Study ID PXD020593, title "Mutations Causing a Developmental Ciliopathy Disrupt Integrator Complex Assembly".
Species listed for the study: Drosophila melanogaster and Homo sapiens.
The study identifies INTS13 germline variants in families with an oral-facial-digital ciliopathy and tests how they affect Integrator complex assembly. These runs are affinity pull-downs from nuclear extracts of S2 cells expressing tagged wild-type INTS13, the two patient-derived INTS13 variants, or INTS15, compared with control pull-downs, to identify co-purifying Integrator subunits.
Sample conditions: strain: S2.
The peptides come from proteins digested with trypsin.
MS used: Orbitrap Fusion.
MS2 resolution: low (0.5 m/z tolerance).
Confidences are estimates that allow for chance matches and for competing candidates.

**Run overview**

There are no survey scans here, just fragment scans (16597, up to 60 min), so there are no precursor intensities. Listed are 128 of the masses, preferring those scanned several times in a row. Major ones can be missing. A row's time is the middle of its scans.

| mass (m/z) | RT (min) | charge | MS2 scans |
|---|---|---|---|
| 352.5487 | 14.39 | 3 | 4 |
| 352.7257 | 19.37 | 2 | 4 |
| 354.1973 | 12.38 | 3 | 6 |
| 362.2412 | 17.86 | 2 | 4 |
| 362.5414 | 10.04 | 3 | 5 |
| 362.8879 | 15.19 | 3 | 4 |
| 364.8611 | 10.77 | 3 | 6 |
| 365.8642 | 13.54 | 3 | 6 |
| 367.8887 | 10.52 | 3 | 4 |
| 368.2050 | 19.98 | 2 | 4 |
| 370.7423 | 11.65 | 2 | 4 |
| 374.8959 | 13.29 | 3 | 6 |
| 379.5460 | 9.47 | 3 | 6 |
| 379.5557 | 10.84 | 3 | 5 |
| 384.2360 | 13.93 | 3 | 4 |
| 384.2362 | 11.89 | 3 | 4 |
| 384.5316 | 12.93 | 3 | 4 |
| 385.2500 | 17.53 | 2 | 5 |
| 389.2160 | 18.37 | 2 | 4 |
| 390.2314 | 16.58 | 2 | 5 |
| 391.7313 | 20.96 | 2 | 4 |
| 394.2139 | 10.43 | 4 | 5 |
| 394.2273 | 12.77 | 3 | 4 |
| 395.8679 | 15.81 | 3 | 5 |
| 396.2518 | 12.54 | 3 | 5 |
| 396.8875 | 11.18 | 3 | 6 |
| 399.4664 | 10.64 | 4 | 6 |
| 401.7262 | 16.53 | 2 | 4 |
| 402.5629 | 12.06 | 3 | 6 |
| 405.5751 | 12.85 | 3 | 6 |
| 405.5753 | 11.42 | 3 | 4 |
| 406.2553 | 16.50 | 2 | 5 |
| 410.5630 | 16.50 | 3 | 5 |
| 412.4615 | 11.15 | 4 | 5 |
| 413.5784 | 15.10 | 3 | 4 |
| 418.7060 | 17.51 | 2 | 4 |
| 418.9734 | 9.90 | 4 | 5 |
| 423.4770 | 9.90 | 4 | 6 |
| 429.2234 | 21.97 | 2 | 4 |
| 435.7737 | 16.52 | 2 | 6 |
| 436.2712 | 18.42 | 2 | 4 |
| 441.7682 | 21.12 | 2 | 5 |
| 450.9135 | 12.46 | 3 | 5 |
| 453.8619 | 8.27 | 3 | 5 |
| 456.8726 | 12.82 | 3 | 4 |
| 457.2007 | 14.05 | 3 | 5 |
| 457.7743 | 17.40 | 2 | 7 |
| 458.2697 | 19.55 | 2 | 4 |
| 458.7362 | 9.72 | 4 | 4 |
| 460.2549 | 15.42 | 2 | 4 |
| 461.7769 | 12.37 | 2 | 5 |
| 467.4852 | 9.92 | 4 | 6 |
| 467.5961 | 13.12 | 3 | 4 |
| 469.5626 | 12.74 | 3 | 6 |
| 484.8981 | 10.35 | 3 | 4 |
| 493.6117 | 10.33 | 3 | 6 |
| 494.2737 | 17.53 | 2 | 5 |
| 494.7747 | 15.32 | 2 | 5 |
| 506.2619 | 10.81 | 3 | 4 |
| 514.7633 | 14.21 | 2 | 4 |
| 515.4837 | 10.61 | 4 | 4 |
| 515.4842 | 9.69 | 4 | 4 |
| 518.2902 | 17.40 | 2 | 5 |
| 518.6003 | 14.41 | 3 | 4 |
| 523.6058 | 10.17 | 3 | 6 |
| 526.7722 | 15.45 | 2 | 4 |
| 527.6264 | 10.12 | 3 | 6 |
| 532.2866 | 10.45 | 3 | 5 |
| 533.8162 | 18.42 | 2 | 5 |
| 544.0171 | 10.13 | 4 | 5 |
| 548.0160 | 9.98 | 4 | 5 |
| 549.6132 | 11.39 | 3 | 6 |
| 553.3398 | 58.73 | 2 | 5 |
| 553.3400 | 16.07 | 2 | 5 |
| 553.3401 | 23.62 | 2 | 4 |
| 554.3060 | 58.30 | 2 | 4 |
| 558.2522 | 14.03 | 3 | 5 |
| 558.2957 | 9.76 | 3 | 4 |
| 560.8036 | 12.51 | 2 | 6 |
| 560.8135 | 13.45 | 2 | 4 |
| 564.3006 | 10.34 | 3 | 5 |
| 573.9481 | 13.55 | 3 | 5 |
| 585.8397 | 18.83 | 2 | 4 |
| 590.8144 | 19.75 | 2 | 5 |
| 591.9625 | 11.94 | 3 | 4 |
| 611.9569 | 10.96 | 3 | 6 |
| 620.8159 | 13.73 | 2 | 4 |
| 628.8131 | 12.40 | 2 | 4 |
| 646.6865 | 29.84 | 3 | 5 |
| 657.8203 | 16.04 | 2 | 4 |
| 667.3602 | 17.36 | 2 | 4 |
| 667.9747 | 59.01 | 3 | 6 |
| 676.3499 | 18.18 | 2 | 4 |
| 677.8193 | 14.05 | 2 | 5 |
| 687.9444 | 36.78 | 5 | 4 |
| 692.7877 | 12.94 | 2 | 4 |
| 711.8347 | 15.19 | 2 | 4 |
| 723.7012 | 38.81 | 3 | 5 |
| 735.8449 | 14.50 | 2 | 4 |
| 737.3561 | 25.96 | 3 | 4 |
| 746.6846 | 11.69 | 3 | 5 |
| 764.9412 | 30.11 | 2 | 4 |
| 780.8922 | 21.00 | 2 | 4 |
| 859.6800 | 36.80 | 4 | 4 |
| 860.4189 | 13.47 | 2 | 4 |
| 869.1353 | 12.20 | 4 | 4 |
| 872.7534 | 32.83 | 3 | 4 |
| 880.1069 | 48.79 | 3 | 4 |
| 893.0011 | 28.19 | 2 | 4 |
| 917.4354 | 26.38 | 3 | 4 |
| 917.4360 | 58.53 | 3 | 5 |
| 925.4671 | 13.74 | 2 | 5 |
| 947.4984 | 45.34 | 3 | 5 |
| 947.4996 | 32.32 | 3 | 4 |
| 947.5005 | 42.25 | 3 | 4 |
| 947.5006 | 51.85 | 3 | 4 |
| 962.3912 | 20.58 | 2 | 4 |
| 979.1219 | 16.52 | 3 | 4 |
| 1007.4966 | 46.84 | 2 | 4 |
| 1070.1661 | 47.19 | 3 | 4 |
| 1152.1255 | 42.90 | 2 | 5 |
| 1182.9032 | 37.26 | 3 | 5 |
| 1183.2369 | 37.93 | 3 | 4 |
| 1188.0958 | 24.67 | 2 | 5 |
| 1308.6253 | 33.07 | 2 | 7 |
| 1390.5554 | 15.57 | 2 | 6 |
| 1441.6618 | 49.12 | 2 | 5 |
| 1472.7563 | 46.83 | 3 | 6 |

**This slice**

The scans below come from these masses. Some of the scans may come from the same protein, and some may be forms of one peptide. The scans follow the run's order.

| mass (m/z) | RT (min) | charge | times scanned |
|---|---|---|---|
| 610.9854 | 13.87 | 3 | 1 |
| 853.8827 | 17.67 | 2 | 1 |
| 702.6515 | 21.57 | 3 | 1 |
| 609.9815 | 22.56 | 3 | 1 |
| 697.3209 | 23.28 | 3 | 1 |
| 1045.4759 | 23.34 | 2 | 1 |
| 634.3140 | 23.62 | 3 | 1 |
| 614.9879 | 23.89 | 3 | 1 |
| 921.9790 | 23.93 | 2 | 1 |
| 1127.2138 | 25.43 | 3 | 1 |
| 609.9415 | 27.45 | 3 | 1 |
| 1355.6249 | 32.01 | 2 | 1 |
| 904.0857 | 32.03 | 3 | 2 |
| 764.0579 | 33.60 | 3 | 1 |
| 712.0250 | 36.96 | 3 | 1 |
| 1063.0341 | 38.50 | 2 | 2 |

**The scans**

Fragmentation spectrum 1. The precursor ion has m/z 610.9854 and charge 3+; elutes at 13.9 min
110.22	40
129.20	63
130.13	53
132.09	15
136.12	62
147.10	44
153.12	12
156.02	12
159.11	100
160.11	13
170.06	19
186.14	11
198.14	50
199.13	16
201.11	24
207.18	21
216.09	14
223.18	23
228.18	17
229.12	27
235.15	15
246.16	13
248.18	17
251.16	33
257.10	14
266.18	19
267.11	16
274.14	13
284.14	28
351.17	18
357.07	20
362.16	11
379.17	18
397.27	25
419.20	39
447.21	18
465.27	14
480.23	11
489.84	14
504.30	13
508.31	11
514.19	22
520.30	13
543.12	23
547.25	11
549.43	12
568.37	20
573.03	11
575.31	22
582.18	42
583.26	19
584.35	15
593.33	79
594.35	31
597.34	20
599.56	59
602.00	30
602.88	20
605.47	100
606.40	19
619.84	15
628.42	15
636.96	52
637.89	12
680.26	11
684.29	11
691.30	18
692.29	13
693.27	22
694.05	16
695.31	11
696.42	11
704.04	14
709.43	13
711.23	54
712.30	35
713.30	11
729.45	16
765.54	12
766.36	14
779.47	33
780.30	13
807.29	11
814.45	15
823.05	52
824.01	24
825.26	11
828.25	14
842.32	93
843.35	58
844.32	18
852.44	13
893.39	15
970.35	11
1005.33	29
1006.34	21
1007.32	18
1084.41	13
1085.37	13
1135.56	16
Peak identities:
- W immonium, 159.11
- y5, 593.33
- y1-H2O, 129.20
- Y immonium, 136.12
- y15 2+, 823.05
- y11 2+, 636.96
- y1, 147.10
- H immonium, 110.22
- y14 2+, 779.47
- y5 M+1, 594.35
- y2, 284.14
- y3, 397.27
- y5-H2O, 575.31
- y12 2+, 693.27
- y10 2+, 568.37
- y2-H2O, 266.18
- y10, 1135.56
- b11 2+, 619.84
- b2, 274.14
- a2, 246.16
- b6, 696.42
Assignment: WSTALHGQYGHPVLHK (confidence 98%)
From: Golgi to ER traffic protein 4 homolog (CG9853, Q9VN19)

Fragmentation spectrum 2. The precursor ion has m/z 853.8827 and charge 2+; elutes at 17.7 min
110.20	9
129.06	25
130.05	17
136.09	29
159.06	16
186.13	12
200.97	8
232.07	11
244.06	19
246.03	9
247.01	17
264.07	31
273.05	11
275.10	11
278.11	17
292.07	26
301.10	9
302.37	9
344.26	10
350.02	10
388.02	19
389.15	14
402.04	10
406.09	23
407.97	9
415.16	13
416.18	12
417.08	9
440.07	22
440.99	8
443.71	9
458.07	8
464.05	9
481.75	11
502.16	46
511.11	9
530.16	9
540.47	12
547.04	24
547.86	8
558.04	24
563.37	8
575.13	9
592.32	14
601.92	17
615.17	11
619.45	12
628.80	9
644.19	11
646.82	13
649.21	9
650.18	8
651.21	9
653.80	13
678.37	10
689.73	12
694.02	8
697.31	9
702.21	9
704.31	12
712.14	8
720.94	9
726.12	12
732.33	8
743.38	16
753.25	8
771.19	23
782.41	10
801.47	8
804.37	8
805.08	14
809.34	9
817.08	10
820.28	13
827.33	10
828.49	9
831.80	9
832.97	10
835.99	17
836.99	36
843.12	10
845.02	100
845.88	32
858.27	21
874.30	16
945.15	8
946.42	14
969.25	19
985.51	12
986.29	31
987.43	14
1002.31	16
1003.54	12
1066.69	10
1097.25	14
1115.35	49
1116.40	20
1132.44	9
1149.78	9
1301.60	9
Peak identities:
- prec-H2O 2+, 845.02
- y9, 1115.35
- y4, 502.16
- y8, 986.29
- a2, 264.07
- Y immonium, 136.09
- b2, 292.07
- y1-H2O, 129.06
- b3, 406.09
- y7, 858.27
- y9 M+1, 1116.40
- b3-H2O, 388.02
- y2, 278.11
- W immonium, 159.06
- y6, 743.38
- y8 M+1, 987.43
- b4, 592.32
- y3, 415.16
- y5, 615.17
- b2-NH3, 275.10
- y10 2+, 651.21
- y10, 1301.60
- b4-NH3, 575.13
Assignment: QYNWEQDQISHMK (confidence 99%)
From: ATP-binding cassette sub-family F member 2 (Dmel\CG9281, Q9VXR5)

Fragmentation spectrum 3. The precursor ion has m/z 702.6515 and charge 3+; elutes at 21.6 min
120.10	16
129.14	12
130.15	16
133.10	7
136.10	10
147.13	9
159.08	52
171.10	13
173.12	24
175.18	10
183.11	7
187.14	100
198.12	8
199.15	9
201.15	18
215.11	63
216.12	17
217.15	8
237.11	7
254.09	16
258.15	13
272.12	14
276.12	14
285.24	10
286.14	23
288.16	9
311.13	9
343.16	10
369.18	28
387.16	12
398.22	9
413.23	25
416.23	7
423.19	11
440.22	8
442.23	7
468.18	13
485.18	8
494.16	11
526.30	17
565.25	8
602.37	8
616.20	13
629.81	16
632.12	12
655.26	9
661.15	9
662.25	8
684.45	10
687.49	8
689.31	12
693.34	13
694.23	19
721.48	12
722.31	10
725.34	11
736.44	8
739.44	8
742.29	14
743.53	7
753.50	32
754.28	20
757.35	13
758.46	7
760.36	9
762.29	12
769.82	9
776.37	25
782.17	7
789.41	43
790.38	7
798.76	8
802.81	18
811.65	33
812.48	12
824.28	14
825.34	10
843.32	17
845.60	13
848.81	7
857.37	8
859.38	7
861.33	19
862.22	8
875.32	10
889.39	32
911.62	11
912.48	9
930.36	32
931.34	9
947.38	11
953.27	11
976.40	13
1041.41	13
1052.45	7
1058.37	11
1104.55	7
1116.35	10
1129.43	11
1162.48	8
Peak identities:
- y13 2+, 789.41
- b15 2+, 811.65
- y5, 753.50
- y15 2+, 889.39
- a2, 173.12
- b2, 201.15
- b9, 843.32
- F immonium, 120.10
- y6, 824.28
- y4, 616.20
- y11 2+, 725.34
- y1, 175.18
- y8, 1116.35
- Y immonium, 136.10
- b4-H2O, 398.22
- b3-H2O, 311.13
- y3, 485.18
- y5-NH3, 736.44
- b2-H2O, 183.11
- b4, 416.23
Assignment: LSQSLAGGEFYEAHMM[Oxidation]YR (confidence 95%); or LSQSLAGGEFYEAHM[Oxidation]MYR (confidence 5%)
From: Golgi to ER traffic protein 4 homolog (CG9853, Q9VN19)

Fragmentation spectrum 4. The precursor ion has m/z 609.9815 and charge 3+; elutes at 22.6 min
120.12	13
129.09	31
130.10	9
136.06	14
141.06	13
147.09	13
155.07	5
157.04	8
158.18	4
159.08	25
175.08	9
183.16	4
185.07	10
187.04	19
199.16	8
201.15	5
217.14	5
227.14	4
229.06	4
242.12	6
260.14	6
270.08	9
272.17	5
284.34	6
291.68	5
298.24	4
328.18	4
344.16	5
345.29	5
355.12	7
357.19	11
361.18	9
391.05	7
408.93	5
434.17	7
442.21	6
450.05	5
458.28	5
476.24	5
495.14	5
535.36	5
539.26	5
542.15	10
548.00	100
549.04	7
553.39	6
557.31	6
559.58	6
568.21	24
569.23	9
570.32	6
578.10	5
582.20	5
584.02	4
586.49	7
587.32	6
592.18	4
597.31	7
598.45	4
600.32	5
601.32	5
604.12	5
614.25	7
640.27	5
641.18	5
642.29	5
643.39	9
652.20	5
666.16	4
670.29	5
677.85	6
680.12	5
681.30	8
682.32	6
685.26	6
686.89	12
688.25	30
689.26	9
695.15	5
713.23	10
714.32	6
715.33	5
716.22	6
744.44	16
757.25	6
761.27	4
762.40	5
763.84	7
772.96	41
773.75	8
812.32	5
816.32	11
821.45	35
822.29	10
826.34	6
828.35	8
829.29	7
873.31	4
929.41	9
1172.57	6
Peak identities:
- y16 3+, 548.00
- y15 2+, 772.96
- y16 2+, 821.45
- y1-H2O, 129.09
- y6, 688.25
- a2, 159.08
- b2, 187.04
- y14 2+, 744.44
- y1, 147.09
- y13 2+, 686.89
- y7, 816.32
- y8, 929.41
- y6 M+1, 689.26
- y12 2+, 643.39
- y3, 361.18
- y11, 1172.57
- y2, 260.14
- y2-H2O, 242.12
- y4, 476.24
- y6-H2O, 670.29
- y3-NH3, 344.16
Assignment: GEPGDSLSGVLKPDDTLK (confidence 99%)
From: Viking, isoform A (vkg, Q9VMV5)

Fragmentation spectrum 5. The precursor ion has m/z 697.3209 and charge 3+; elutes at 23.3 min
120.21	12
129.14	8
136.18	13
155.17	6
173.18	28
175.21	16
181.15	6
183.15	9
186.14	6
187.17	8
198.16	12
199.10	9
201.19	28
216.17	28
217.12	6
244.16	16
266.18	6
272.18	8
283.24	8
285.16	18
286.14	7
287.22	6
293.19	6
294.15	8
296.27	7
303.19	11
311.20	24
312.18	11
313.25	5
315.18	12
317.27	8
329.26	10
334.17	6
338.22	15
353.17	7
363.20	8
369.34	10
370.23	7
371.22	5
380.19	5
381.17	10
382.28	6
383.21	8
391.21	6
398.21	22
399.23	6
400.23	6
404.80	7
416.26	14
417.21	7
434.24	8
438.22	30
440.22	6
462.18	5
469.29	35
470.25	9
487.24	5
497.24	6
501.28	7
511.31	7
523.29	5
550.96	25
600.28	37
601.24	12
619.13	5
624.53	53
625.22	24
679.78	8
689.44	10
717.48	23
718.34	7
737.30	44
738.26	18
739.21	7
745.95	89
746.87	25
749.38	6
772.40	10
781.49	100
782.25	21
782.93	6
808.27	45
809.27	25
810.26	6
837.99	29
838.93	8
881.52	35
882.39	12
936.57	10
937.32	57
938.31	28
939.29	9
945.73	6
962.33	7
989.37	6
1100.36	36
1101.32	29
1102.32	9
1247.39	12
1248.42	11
Against scan 3, this peptide measures about 15.99 Da lighter. Recurring here: scan 3's b2, b4 and y1. Shifted by that mass, divided by the ion's charge: that scan's y3 to 469.29, y5 to 737.30, y6 to 808.27, y8 to 1100.36, y11 2+ to 717.48.
Peak identities:
- y13 2+, 781.49
- y12 2+ or b14 2+, 745.95
- y7, 937.32
- y9 2+, 624.53
- y6, 808.27
- y5, 737.30
- y4 or b6, 600.28
- y8, 1100.36
- y3, 469.29
- y15 2+, 881.52
- y8 M+1, 1101.32
- y14 2+, 837.99
- y7 M+1, 938.31
- a2, 173.18
- b2, 201.19
- y6 M+1, 809.27
- y8 2+, 550.96
- b3-H2O, 311.20
- y11 2+, 717.48
- b4-H2O, 398.21
- y5 M+1, 738.26
- y1, 175.21
- y2, 338.22
- b4, 416.26
- Y immonium, 136.18
- F immonium, 120.21
- y9, 1247.39
- y9 M+1, 1248.42
- b3 or b7 2+, 329.26
- y16-H2O 2+, 936.57
- y13-H2O 2+, 772.40
- y5 2+, 369.34
- b2-H2O, 183.15
- y3 M+1, 470.25
- b5-H2O, 511.31
- y6 2+, 404.80
Assignment: LSQSLAGGEFYEAHMMYR (confidence 99%)
From: Golgi to ER traffic protein 4 homolog (CG9853, Q9VN19)

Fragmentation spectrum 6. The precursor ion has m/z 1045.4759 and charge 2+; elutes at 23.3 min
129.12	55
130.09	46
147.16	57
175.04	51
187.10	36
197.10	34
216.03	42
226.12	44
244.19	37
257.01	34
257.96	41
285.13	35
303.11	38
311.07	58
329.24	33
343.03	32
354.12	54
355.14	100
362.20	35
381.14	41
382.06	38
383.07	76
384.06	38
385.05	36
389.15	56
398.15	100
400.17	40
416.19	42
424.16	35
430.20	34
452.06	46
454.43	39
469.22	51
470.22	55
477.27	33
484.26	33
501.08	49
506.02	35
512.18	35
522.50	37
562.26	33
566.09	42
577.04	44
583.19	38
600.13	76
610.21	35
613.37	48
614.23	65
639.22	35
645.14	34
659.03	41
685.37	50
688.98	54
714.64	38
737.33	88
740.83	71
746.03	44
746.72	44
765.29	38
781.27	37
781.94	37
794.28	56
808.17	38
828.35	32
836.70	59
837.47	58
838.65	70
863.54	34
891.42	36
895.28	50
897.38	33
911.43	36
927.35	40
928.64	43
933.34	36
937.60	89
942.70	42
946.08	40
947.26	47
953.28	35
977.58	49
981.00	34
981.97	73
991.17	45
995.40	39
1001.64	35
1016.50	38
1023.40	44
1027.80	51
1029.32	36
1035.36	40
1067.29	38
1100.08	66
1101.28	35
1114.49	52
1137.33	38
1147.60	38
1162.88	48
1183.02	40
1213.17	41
The same neutral mass as scan 5, at another charge and at about the same time. The peaks in common include that scan's b4, y1, y3, y5 and y6.
Peak identities:
- y5, 737.33
- y4 or b6, 600.13
- y3, 469.22
- y1, 175.04
- b4, 416.19
- y6, 808.17
- b3, 329.24
Assignment: LSQSLAGGEFYEAHMMYR (confidence 99%)
From: Golgi to ER traffic protein 4 homolog (CG9853, Q9VN19)

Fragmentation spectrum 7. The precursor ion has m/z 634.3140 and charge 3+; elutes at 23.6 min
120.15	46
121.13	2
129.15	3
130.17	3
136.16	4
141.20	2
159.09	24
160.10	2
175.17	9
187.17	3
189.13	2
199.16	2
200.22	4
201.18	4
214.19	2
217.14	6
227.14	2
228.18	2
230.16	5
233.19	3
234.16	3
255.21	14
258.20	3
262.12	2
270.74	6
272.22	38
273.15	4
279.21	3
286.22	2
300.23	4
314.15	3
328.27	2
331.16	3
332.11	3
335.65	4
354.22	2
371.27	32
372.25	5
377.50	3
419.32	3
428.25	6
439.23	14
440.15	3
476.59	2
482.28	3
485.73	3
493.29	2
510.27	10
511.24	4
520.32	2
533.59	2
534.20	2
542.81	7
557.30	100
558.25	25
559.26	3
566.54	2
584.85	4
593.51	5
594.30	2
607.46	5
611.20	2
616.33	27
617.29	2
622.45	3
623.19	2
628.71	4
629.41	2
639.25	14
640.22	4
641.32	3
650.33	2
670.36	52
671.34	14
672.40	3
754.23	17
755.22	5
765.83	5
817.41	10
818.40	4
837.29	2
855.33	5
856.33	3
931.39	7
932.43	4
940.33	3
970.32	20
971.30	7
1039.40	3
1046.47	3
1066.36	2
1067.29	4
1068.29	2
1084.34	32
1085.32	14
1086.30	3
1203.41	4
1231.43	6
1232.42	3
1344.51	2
Peak identities:
- y4, 557.30
- y5, 670.36
- F immonium, 120.15
- y2, 272.22
- y3, 371.27
- b10, 1084.34
- b11 2+, 616.33
- y4 M+1, 558.25
- W immonium, 159.09
- b9, 970.32
- b7, 754.23
- y5 M+1, 671.34
- b10 M+1, 1085.32
- b4, 439.23
- y2-NH3, 255.21
- b6, 639.25
- b5, 510.27
- y6, 817.41
- y1, 175.17
- b9 M+1, 971.30
- b10 2+, 542.81
- y7, 931.39
- b11, 1231.43
- b8 2+, 428.25
- b8, 855.33
- b13 2+, 765.83
- b7 M+1, 755.22
- y3 M+1, 372.25
- b5 M+1, 511.24
- y6 M+1, 818.40
- y7 M+1, 932.43
- b6 M+1, 640.22
- a1, 129.15
- y8, 1046.47
- b11 M+1, 1232.42
- b9 2+, 485.73
- b4 M+1, 440.15
- b8 M+1, 856.33
- b12, 1344.51
- b2, 214.19
Assignment: RGPQAEDTDNFLWVPR (confidence 99%)
From: Golgi to ER traffic protein 4 homolog (CG9853, Q9VN19)

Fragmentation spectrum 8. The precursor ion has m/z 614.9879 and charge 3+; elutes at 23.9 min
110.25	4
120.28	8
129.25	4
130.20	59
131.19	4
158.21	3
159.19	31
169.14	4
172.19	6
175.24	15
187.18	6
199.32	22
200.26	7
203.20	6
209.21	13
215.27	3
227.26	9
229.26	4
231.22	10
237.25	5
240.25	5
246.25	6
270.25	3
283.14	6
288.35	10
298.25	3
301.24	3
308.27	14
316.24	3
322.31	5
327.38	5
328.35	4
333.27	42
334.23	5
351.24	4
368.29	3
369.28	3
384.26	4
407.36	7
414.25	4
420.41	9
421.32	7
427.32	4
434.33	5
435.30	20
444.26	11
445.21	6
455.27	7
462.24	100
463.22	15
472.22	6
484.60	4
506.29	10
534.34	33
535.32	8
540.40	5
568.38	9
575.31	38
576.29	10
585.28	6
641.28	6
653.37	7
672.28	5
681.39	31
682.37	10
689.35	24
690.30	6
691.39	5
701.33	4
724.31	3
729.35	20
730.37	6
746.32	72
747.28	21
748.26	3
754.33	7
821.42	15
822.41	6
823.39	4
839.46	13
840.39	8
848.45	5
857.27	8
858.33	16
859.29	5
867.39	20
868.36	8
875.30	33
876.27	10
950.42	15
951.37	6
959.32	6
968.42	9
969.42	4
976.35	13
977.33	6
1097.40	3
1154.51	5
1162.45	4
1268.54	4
Peak identities:
- y4, 462.24
- y7, 746.32
- y3, 333.27
- y5, 575.31
- b5, 534.34
- y8, 875.30
- W immonium, 159.19
- b6, 681.39
- y6, 689.35
- y7 M+1, 747.28
- b7, 867.39
- b4, 435.30
- y7-NH3, 729.35
- y4 M+1, 463.22
- y1, 175.24
- y9, 976.35
- b2-H2O or b4-H2O 2+, 209.21
- a7, 839.46
- y4-H2O, 444.26
- y8 M+1, 876.27
- y5 2+, 288.35
- b6 M+1, 682.37
- a5, 506.29
- y5 M+1, 576.29
- b8, 968.42
- b2, 227.26
- b5 M+1, 535.32
- b7 M+1, 868.36
- y6 M+1, 690.30
- y7-NH3 M+1, 730.37
- y2, 246.25
- y9 M+1, 977.33
- y6-NH3, 672.28
- b10, 1154.51
- b11, 1268.54
- b8 M+1, 969.42
- y10, 1162.45
- b3, 298.25
- a3, 270.25
Assignment: LIAHVFWTEGNIESAR (confidence 99%)
From: Golgi to ER traffic protein 4 homolog (CG9853, Q9VN19)

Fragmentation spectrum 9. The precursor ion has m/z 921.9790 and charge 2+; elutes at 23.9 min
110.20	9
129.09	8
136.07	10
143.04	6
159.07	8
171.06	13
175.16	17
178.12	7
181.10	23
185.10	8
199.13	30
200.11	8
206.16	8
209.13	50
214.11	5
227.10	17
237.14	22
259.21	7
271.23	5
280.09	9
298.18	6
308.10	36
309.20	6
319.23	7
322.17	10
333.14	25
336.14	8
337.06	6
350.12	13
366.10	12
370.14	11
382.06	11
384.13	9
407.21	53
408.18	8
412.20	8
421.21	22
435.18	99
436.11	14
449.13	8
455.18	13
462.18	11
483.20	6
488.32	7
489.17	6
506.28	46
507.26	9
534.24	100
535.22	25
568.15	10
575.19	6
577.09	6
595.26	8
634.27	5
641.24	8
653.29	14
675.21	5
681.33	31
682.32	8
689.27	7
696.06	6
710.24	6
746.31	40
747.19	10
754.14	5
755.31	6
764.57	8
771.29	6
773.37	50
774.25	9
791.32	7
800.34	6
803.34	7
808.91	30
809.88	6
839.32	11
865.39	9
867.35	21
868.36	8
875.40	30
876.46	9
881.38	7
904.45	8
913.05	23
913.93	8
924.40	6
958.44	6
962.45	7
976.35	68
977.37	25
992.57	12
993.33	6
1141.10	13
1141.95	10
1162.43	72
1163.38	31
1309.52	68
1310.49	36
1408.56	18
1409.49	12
The same neutral mass as scan 8, at another charge and at about the same time. The peaks in common include scan 8's y3, y4, y5, y6, y7, y8, y9 and y10.
Peak identities:
- b5, 534.24
- b4, 435.18
- y10, 1162.43
- y9, 976.35
- y11, 1309.52
- a4, 407.21
- b2-H2O, 209.13
- y13 2+, 773.37
- a5, 506.28
- y7, 746.31
- y11 M+1, 1310.49
- y10 M+1, 1163.38
- b6, 681.33
- a2, 199.13
- y14 2+, 808.91
- y8, 875.40
- y9 M+1, 977.37
- y3, 333.14
- b5 M+1, 535.22
- prec-H2O 2+, 913.05
- b7, 867.35
- y12, 1408.56
- b2, 227.10
- y1, 175.16
- a6, 653.29
- b4 M+1, 436.11
- y12 M+1, 1409.49
- y4, 462.18
- a7, 839.32
- y7 M+1, 747.19
- y8 M+1, 876.46
- b3-H2O, 280.09
- y15 2+, 865.39
- W immonium, 159.07
- b7 M+1, 868.36
- b6 M+1, 682.32
- y6, 689.27
- y5, 575.19
- y9-H2O, 958.44
- b3, 298.18
Assignment: LIAHVFWTEGNIESAR (confidence 99%)
From: Golgi to ER traffic protein 4 homolog (CG9853, Q9VN19)

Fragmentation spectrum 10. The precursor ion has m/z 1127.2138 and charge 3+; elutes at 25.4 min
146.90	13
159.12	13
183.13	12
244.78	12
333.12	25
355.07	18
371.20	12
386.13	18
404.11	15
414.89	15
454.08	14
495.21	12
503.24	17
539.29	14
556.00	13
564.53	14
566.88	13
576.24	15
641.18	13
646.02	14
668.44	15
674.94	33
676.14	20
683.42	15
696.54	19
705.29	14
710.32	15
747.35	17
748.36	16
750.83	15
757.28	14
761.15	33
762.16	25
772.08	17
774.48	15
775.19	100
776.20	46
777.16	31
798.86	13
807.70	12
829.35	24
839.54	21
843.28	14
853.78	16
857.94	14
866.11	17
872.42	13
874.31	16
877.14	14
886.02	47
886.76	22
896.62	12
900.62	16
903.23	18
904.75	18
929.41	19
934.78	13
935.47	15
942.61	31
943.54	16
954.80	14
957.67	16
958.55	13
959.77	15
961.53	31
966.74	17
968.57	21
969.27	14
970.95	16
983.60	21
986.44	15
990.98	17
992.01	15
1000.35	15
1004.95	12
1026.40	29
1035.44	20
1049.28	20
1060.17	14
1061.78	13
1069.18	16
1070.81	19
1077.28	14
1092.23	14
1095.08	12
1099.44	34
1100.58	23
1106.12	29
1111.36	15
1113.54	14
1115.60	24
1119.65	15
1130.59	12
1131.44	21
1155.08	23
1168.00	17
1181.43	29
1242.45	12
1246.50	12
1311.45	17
Peak identities:
- b7, 775.19
- b16 2+, 886.02
- b7 M+1, 776.20
- y8, 761.15
- b17 2+, 942.61
- y10, 961.53
- y12, 1181.43
- y19 2+ or b18-H2O 2+, 1026.40
- y3, 333.12
- b15 2+, 829.35
- b18 2+, 1035.44
- y5, 503.24
- b12-NH3, 1311.45
- y9, 874.31
- b9, 1000.35
- y4, 404.11
- b7-H2O, 757.28
- y18 2+, 969.27
- b8, 872.42
- W immonium, 159.12
Assignment: HSQSVHVPQC[Carbamidomethyl]PANTNLLWEGYSLSGNVAASR (confidence 99%)
From: Viking, isoform A (vkg, Q9VMV5)

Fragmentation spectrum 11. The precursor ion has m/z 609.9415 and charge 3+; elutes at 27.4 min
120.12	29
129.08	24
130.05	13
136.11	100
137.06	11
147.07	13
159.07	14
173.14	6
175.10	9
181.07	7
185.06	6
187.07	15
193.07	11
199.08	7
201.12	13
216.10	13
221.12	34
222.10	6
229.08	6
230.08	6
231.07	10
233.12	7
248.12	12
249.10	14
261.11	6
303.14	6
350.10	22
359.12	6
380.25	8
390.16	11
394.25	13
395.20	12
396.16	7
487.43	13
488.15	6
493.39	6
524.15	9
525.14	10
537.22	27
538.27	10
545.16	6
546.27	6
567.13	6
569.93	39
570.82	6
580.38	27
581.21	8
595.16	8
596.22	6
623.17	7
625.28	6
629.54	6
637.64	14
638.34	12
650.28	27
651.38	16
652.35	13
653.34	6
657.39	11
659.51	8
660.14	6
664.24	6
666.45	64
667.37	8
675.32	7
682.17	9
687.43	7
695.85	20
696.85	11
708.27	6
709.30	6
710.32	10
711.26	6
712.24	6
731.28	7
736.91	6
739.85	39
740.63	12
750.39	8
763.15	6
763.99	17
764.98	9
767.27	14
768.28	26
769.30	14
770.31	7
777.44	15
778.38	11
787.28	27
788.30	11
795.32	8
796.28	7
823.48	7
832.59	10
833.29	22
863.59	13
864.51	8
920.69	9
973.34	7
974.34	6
Peak identities:
- Y immonium, 136.11
- y12 2+, 666.45
- y13 2+, 739.85
- b2, 221.12
- F immonium, 120.12
- y10 2+, 580.38
- y6, 650.28
- y7, 787.28
- y5, 537.22
- b3, 350.10
- y15 2+, 833.29
- W immonium, 159.07
- y7 2+, 394.25
- y8 2+, 487.43
- y4, 390.16
- y7 M+1, 788.30
- a2, 193.07
- y5 M+1, 538.27
- y1, 175.10
- y3, 303.14
- y2-NH3, 229.08
- b7-H2O, 708.27
Assignment: YGEFGN[Deamidated]GEWHLFSGAR (confidence 90%)
From: Telomerase Cajal body protein 1 homolog (WDR79, Q6NL34)

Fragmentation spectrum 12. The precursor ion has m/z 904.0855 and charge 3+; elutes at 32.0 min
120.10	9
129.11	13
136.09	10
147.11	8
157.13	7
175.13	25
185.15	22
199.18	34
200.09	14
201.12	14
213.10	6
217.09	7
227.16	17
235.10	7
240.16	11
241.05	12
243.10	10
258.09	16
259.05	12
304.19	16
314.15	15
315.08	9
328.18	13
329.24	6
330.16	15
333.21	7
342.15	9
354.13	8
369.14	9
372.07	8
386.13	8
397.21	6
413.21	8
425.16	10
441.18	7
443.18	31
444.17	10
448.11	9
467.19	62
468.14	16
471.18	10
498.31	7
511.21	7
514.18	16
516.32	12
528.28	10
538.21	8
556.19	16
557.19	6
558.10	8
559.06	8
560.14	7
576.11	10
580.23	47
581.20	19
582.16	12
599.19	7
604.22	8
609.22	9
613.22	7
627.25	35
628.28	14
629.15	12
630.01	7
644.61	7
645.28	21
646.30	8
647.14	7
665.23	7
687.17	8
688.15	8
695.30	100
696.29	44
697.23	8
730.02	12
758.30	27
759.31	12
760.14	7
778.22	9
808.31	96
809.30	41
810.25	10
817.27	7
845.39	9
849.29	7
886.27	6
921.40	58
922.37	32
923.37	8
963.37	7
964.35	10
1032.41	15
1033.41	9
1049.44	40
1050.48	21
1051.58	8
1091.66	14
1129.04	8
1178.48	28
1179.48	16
Peak identities:
- y5, 695.30
- y6, 808.31
- y3, 467.19
- y7, 921.40
- y4, 580.23
- y5 M+1, 696.29
- y6 M+1, 809.30
- y8, 1049.44
- b6, 627.25
- y7 M+1, 922.37
- b4, 443.18
- y9, 1178.48
- b7, 758.30
- y1, 175.13
- b2, 185.15
- y8 M+1, 1050.48
- y4 M+1, 581.20
- y2, 304.19
- y9 M+1, 1179.48
- y3 M+1, 468.14
- b5, 556.19
- b3, 314.15
- b6 M+1, 628.28
- b7 M+1, 759.31
- b4-H2O, 425.16
- b4 M+1, 444.17
- Y immonium, 136.09
- b8, 845.39
- b6-H2O, 609.22
- b5-H2O, 538.21
- b16-H2O 2+, 886.27
- b5 M+1, 557.19
Assignment: LAEELAMSEEDDAQEQLIDIYER (confidence 99%)
From: ATP-binding cassette sub-family F member 2 (Dmel\CG9281, Q9VXR5)

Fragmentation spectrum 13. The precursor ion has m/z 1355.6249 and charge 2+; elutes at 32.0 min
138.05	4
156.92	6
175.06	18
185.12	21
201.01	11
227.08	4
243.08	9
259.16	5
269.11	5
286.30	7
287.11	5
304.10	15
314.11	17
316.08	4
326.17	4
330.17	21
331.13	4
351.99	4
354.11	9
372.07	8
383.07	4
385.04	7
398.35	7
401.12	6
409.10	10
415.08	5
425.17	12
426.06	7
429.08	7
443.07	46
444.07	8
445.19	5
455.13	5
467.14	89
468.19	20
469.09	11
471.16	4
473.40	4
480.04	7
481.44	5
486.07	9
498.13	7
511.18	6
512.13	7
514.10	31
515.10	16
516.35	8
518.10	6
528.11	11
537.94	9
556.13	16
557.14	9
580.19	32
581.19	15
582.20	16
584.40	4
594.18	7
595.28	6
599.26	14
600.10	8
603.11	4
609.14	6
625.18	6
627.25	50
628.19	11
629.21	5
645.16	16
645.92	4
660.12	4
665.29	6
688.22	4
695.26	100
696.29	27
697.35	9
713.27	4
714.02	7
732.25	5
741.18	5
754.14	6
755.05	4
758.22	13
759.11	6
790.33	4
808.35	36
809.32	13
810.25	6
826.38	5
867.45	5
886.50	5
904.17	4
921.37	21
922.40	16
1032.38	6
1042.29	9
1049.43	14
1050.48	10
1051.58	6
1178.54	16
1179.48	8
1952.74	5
The same neutral mass as scan 12, in a different charge state and at about the same time. The peaks in common include scan 12's y2, y3, y4, y5, y6, y7, y8 and y9.
Peak identities:
- y5, 695.26
- y3, 467.14
- b6, 627.25
- b4, 443.07
- y6, 808.35
- y4, 580.19
- y5 M+1, 696.29
- b2, 185.12
- y7, 921.37
- y3 M+1, 468.19
- y1, 175.06
- b3, 314.11
- b5, 556.13
- y9, 1178.54
- y4 M+1, 581.19
- y2, 304.10
- a6, 599.26
- y8, 1049.43
- y6 M+1, 809.32
- b7, 758.22
- b4-H2O, 425.17
- b6 M+1, 628.19
- y8 M+1, 1050.48
- y17 2+, 1042.29
- b4 M+1, 444.07
- y9 M+1, 1179.48
- b7 M+1, 759.11
- b6-H2O, 609.14
- y8-NH3, 1032.38
- a4, 415.08
- y16, 1952.74
- y6-H2O, 790.33
Assignment: LAEELAMSEEDDAQEQLIDIYER (confidence 99%)
From: ATP-binding cassette sub-family F member 2 (Dmel\CG9281, Q9VXR5)

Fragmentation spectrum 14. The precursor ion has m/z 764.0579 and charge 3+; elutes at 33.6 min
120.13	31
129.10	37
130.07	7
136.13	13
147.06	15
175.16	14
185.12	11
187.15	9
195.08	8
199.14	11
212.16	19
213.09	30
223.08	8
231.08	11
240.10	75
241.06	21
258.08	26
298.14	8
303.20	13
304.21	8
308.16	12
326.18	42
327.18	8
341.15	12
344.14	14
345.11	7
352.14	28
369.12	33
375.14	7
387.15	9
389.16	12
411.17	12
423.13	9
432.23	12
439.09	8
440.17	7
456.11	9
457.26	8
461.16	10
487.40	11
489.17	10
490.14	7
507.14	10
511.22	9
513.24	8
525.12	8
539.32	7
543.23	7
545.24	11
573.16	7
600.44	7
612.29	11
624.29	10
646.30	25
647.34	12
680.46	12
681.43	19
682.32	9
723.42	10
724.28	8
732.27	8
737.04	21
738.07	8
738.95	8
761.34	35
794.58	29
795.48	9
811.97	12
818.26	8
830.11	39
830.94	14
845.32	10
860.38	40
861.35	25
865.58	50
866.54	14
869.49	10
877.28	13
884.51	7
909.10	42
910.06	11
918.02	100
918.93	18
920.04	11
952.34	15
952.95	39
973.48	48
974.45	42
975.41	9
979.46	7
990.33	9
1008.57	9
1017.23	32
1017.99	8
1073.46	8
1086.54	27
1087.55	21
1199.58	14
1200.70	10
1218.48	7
Peak identities:
- b2-H2O, 240.10
- y15 2+, 865.58
- y8, 973.48
- y16 2+, 909.10
- y7, 860.38
- y17 2+, 952.95
- y14 2+, 830.11
- y6, 761.34
- b3-H2O, 369.12
- y18 2+, 1017.23
- y13 2+, 794.58
- y9, 1086.54
- b2, 258.08
- y5, 646.30
- y7 M+1, 861.35
- y12 2+, 737.04
- y9 M+1, 1087.55
- y1, 175.16
- y10, 1199.58
- y2, 303.20
- y11 2+, 680.46
- y3, 432.23
- y5 M+1, 647.34
- y8 2+, 487.40
- y4, 545.24
- y10 M+1, 1200.70
- b3, 387.15
- b4-H2O, 456.11
- b8, 818.26
- y10 2+, 600.44
Assignment: EQESSAADLC[Carbamidomethyl]LLLVDTLEKR (confidence 99%)
From: Golgi to ER traffic protein 4 homolog (CG9853, Q9VN19)

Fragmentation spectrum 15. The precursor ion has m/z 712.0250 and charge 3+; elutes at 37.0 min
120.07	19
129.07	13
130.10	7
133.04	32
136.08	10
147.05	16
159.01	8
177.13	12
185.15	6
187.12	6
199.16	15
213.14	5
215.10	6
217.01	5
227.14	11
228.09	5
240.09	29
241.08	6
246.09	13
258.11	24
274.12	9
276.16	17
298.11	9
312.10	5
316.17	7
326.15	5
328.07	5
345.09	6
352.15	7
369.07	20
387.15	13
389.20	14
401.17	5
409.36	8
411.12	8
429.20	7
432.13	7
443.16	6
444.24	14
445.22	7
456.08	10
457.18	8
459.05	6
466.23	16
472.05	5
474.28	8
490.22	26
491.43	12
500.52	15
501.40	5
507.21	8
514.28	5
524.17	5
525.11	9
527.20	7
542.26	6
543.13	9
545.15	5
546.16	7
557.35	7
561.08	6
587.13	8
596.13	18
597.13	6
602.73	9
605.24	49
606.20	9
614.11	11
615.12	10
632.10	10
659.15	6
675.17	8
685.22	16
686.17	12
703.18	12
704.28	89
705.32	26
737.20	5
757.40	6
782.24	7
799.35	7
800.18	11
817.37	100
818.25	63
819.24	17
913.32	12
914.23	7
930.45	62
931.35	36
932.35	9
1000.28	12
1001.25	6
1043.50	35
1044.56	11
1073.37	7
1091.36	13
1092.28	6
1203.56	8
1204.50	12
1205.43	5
Compared with scan 14, the neutral mass is about 156.10 Da lighter. The peaks in common include scan 14's b3. Shifted by that mass: that scan's y2 to 147.05 (y1 here), y3 to 276.16 (y2 here), y4 to 389.20 (y3 here), y5 to 490.22 (y4 here), y6 to 605.24 (y5 here).
Peak identities:
- y7, 817.37
- y6, 704.28
- y8, 930.45
- y5, 605.24
- y9, 1043.50
- b2-H2O, 240.09
- y6 M+1, 705.32
- y4, 490.22
- b2 or y2-H2O, 258.11
- b3-H2O, 369.07
- y2, 276.16
- y1, 147.05
- b7-H2O, 685.22
- b9 2+ or y8 2+, 466.23
- y3, 389.20
- b3, 387.15
- y1-H2O, 129.07
- b10, 1091.36
- b7, 703.18
- b9-H2O, 913.32
- b11, 1204.50
- y9 M+1, 1044.56
- b6-H2O, 614.11
- b8-H2O, 800.18
- b6, 632.10
- b4-H2O, 456.08
- y5 M+1, 606.20
- b5-H2O, 543.13
- b11 2+ or y10 2+, 602.73
- y10, 1203.56
- b10 2+, 546.16
- b9-H2O M+1, 914.23
- b10-H2O, 1073.37
- y7-H2O, 799.35
- b5, 561.08
- b10 M+1, 1092.28
- b11 M+1, 1205.43
Assignment: EQESSAADLC[Carbamidomethyl]LLLVDTLEK (confidence 98%)
From: Golgi to ER traffic protein 4 homolog (CG9853, Q9VN19)

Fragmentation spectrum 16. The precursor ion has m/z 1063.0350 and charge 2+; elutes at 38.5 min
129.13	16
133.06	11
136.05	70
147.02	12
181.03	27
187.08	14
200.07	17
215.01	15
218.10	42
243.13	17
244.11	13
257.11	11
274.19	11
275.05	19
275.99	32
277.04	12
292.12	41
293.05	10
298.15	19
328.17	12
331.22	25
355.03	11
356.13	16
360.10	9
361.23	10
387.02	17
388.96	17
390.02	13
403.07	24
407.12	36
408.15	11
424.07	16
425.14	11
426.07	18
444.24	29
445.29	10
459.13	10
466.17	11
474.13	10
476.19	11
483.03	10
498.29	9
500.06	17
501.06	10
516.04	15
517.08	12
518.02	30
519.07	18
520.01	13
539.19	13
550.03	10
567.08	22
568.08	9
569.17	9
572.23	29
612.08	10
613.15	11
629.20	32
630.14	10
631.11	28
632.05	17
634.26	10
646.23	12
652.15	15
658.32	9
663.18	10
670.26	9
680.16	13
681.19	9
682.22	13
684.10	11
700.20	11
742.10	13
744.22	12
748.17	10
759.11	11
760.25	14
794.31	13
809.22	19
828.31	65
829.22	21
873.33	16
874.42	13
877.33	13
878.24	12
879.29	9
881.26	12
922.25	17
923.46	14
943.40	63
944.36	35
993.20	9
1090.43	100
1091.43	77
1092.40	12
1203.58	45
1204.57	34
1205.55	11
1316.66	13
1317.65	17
Peak identities:
- y10, 1090.43
- y10 M+1, 1091.43
- y8, 828.31
- y9, 943.40
- y11, 1203.58
- y2, 218.10
- b2, 292.12
- b3, 407.12
- y9 M+1, 944.36
- y11 M+1, 1204.57
- y5, 572.23
- y4, 444.24
- y3, 331.22
- b4, 567.08
- y8 M+1, 829.22
- b2-NH3, 275.05
- b6, 809.22
- b7, 922.25
- y2-H2O, 200.07
- a5, 652.15
- a4, 539.19
- b5, 680.16
- y12, 1316.66
- y1, 147.02
- b3 M+1, 408.15
- y6, 700.20
- b4-NH3, 550.03
- y4 M+1, 445.29
- b5-NH3, 663.18
- b4 M+1, 568.08
Assignment: YQDC[Carbamidomethyl]LELLFDGAQQLIAK (confidence 99%)
From: Golgi to ER traffic protein 4 homolog (CG9853, Q9VN19)

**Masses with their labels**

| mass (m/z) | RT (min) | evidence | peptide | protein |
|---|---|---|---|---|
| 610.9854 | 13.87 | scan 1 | WSTALHGQYGHPVLHK | CG9853 |
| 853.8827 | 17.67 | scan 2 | QYNWEQDQISHMK | ATP-binding cassette sub-family F member 2 (Q9VXR5) |
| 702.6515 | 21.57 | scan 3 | LSQSLAGGEFYEAHMM[Oxidation]YR (site uncertain) | CG9853 |
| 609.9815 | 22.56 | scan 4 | GEPGDSLSGVLKPDDTLK | vkg |
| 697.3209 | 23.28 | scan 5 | LSQSLAGGEFYEAHMMYR | CG9853 |
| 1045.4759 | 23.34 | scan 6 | LSQSLAGGEFYEAHMMYR | CG9853 |
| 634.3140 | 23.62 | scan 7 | RGPQAEDTDNFLWVPR | CG9853 |
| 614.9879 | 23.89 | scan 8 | LIAHVFWTEGNIESAR | CG9853 |
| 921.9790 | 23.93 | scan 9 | LIAHVFWTEGNIESAR | CG9853 |
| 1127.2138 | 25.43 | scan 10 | HSQSVHVPQC[Carbamidomethyl]PANTNLLWEGYSLSGNVAASR | vkg |
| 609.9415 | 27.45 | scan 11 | YGEFGN[Deamidated]GEWHLFSGAR | WDR79 |
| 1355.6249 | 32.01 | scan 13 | LAEELAMSEEDDAQEQLIDIYER | ATP-binding cassette sub-family F member 2 (Q9VXR5) |
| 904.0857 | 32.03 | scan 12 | LAEELAMSEEDDAQEQLIDIYER | ATP-binding cassette sub-family F member 2 (Q9VXR5) |
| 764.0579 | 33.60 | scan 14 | EQESSAADLC[Carbamidomethyl]LLLVDTLEKR | CG9853 |
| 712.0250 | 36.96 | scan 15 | EQESSAADLC[Carbamidomethyl]LLLVDTLEK | CG9853 |
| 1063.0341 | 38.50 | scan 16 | YQDC[Carbamidomethyl]LELLFDGAQQLIAK | CG9853 |

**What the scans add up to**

- Scans 1, 3, 5, 6, 7, 8, 9, 14, 15 and 16: 7 peptides of Golgi to ER traffic protein 4 homolog (CG9853, Q9VN19). These scans cover residues 29-46, 58-110 and 135-166 of its 339 residues.
- Scans 2, 12 and 13: 2 peptides of ATP-binding cassette sub-family F member 2 (Dmel\CG9281, Q9VXR5). These scans cover residues 163-185 and 317-329 of its 611 residues.
- Scans 4 and 10: 2 peptides of Viking, isoform A (vkg, Q9VMV5). These scans cover residues 235-252 and 1521-1551 of its 1940 residues.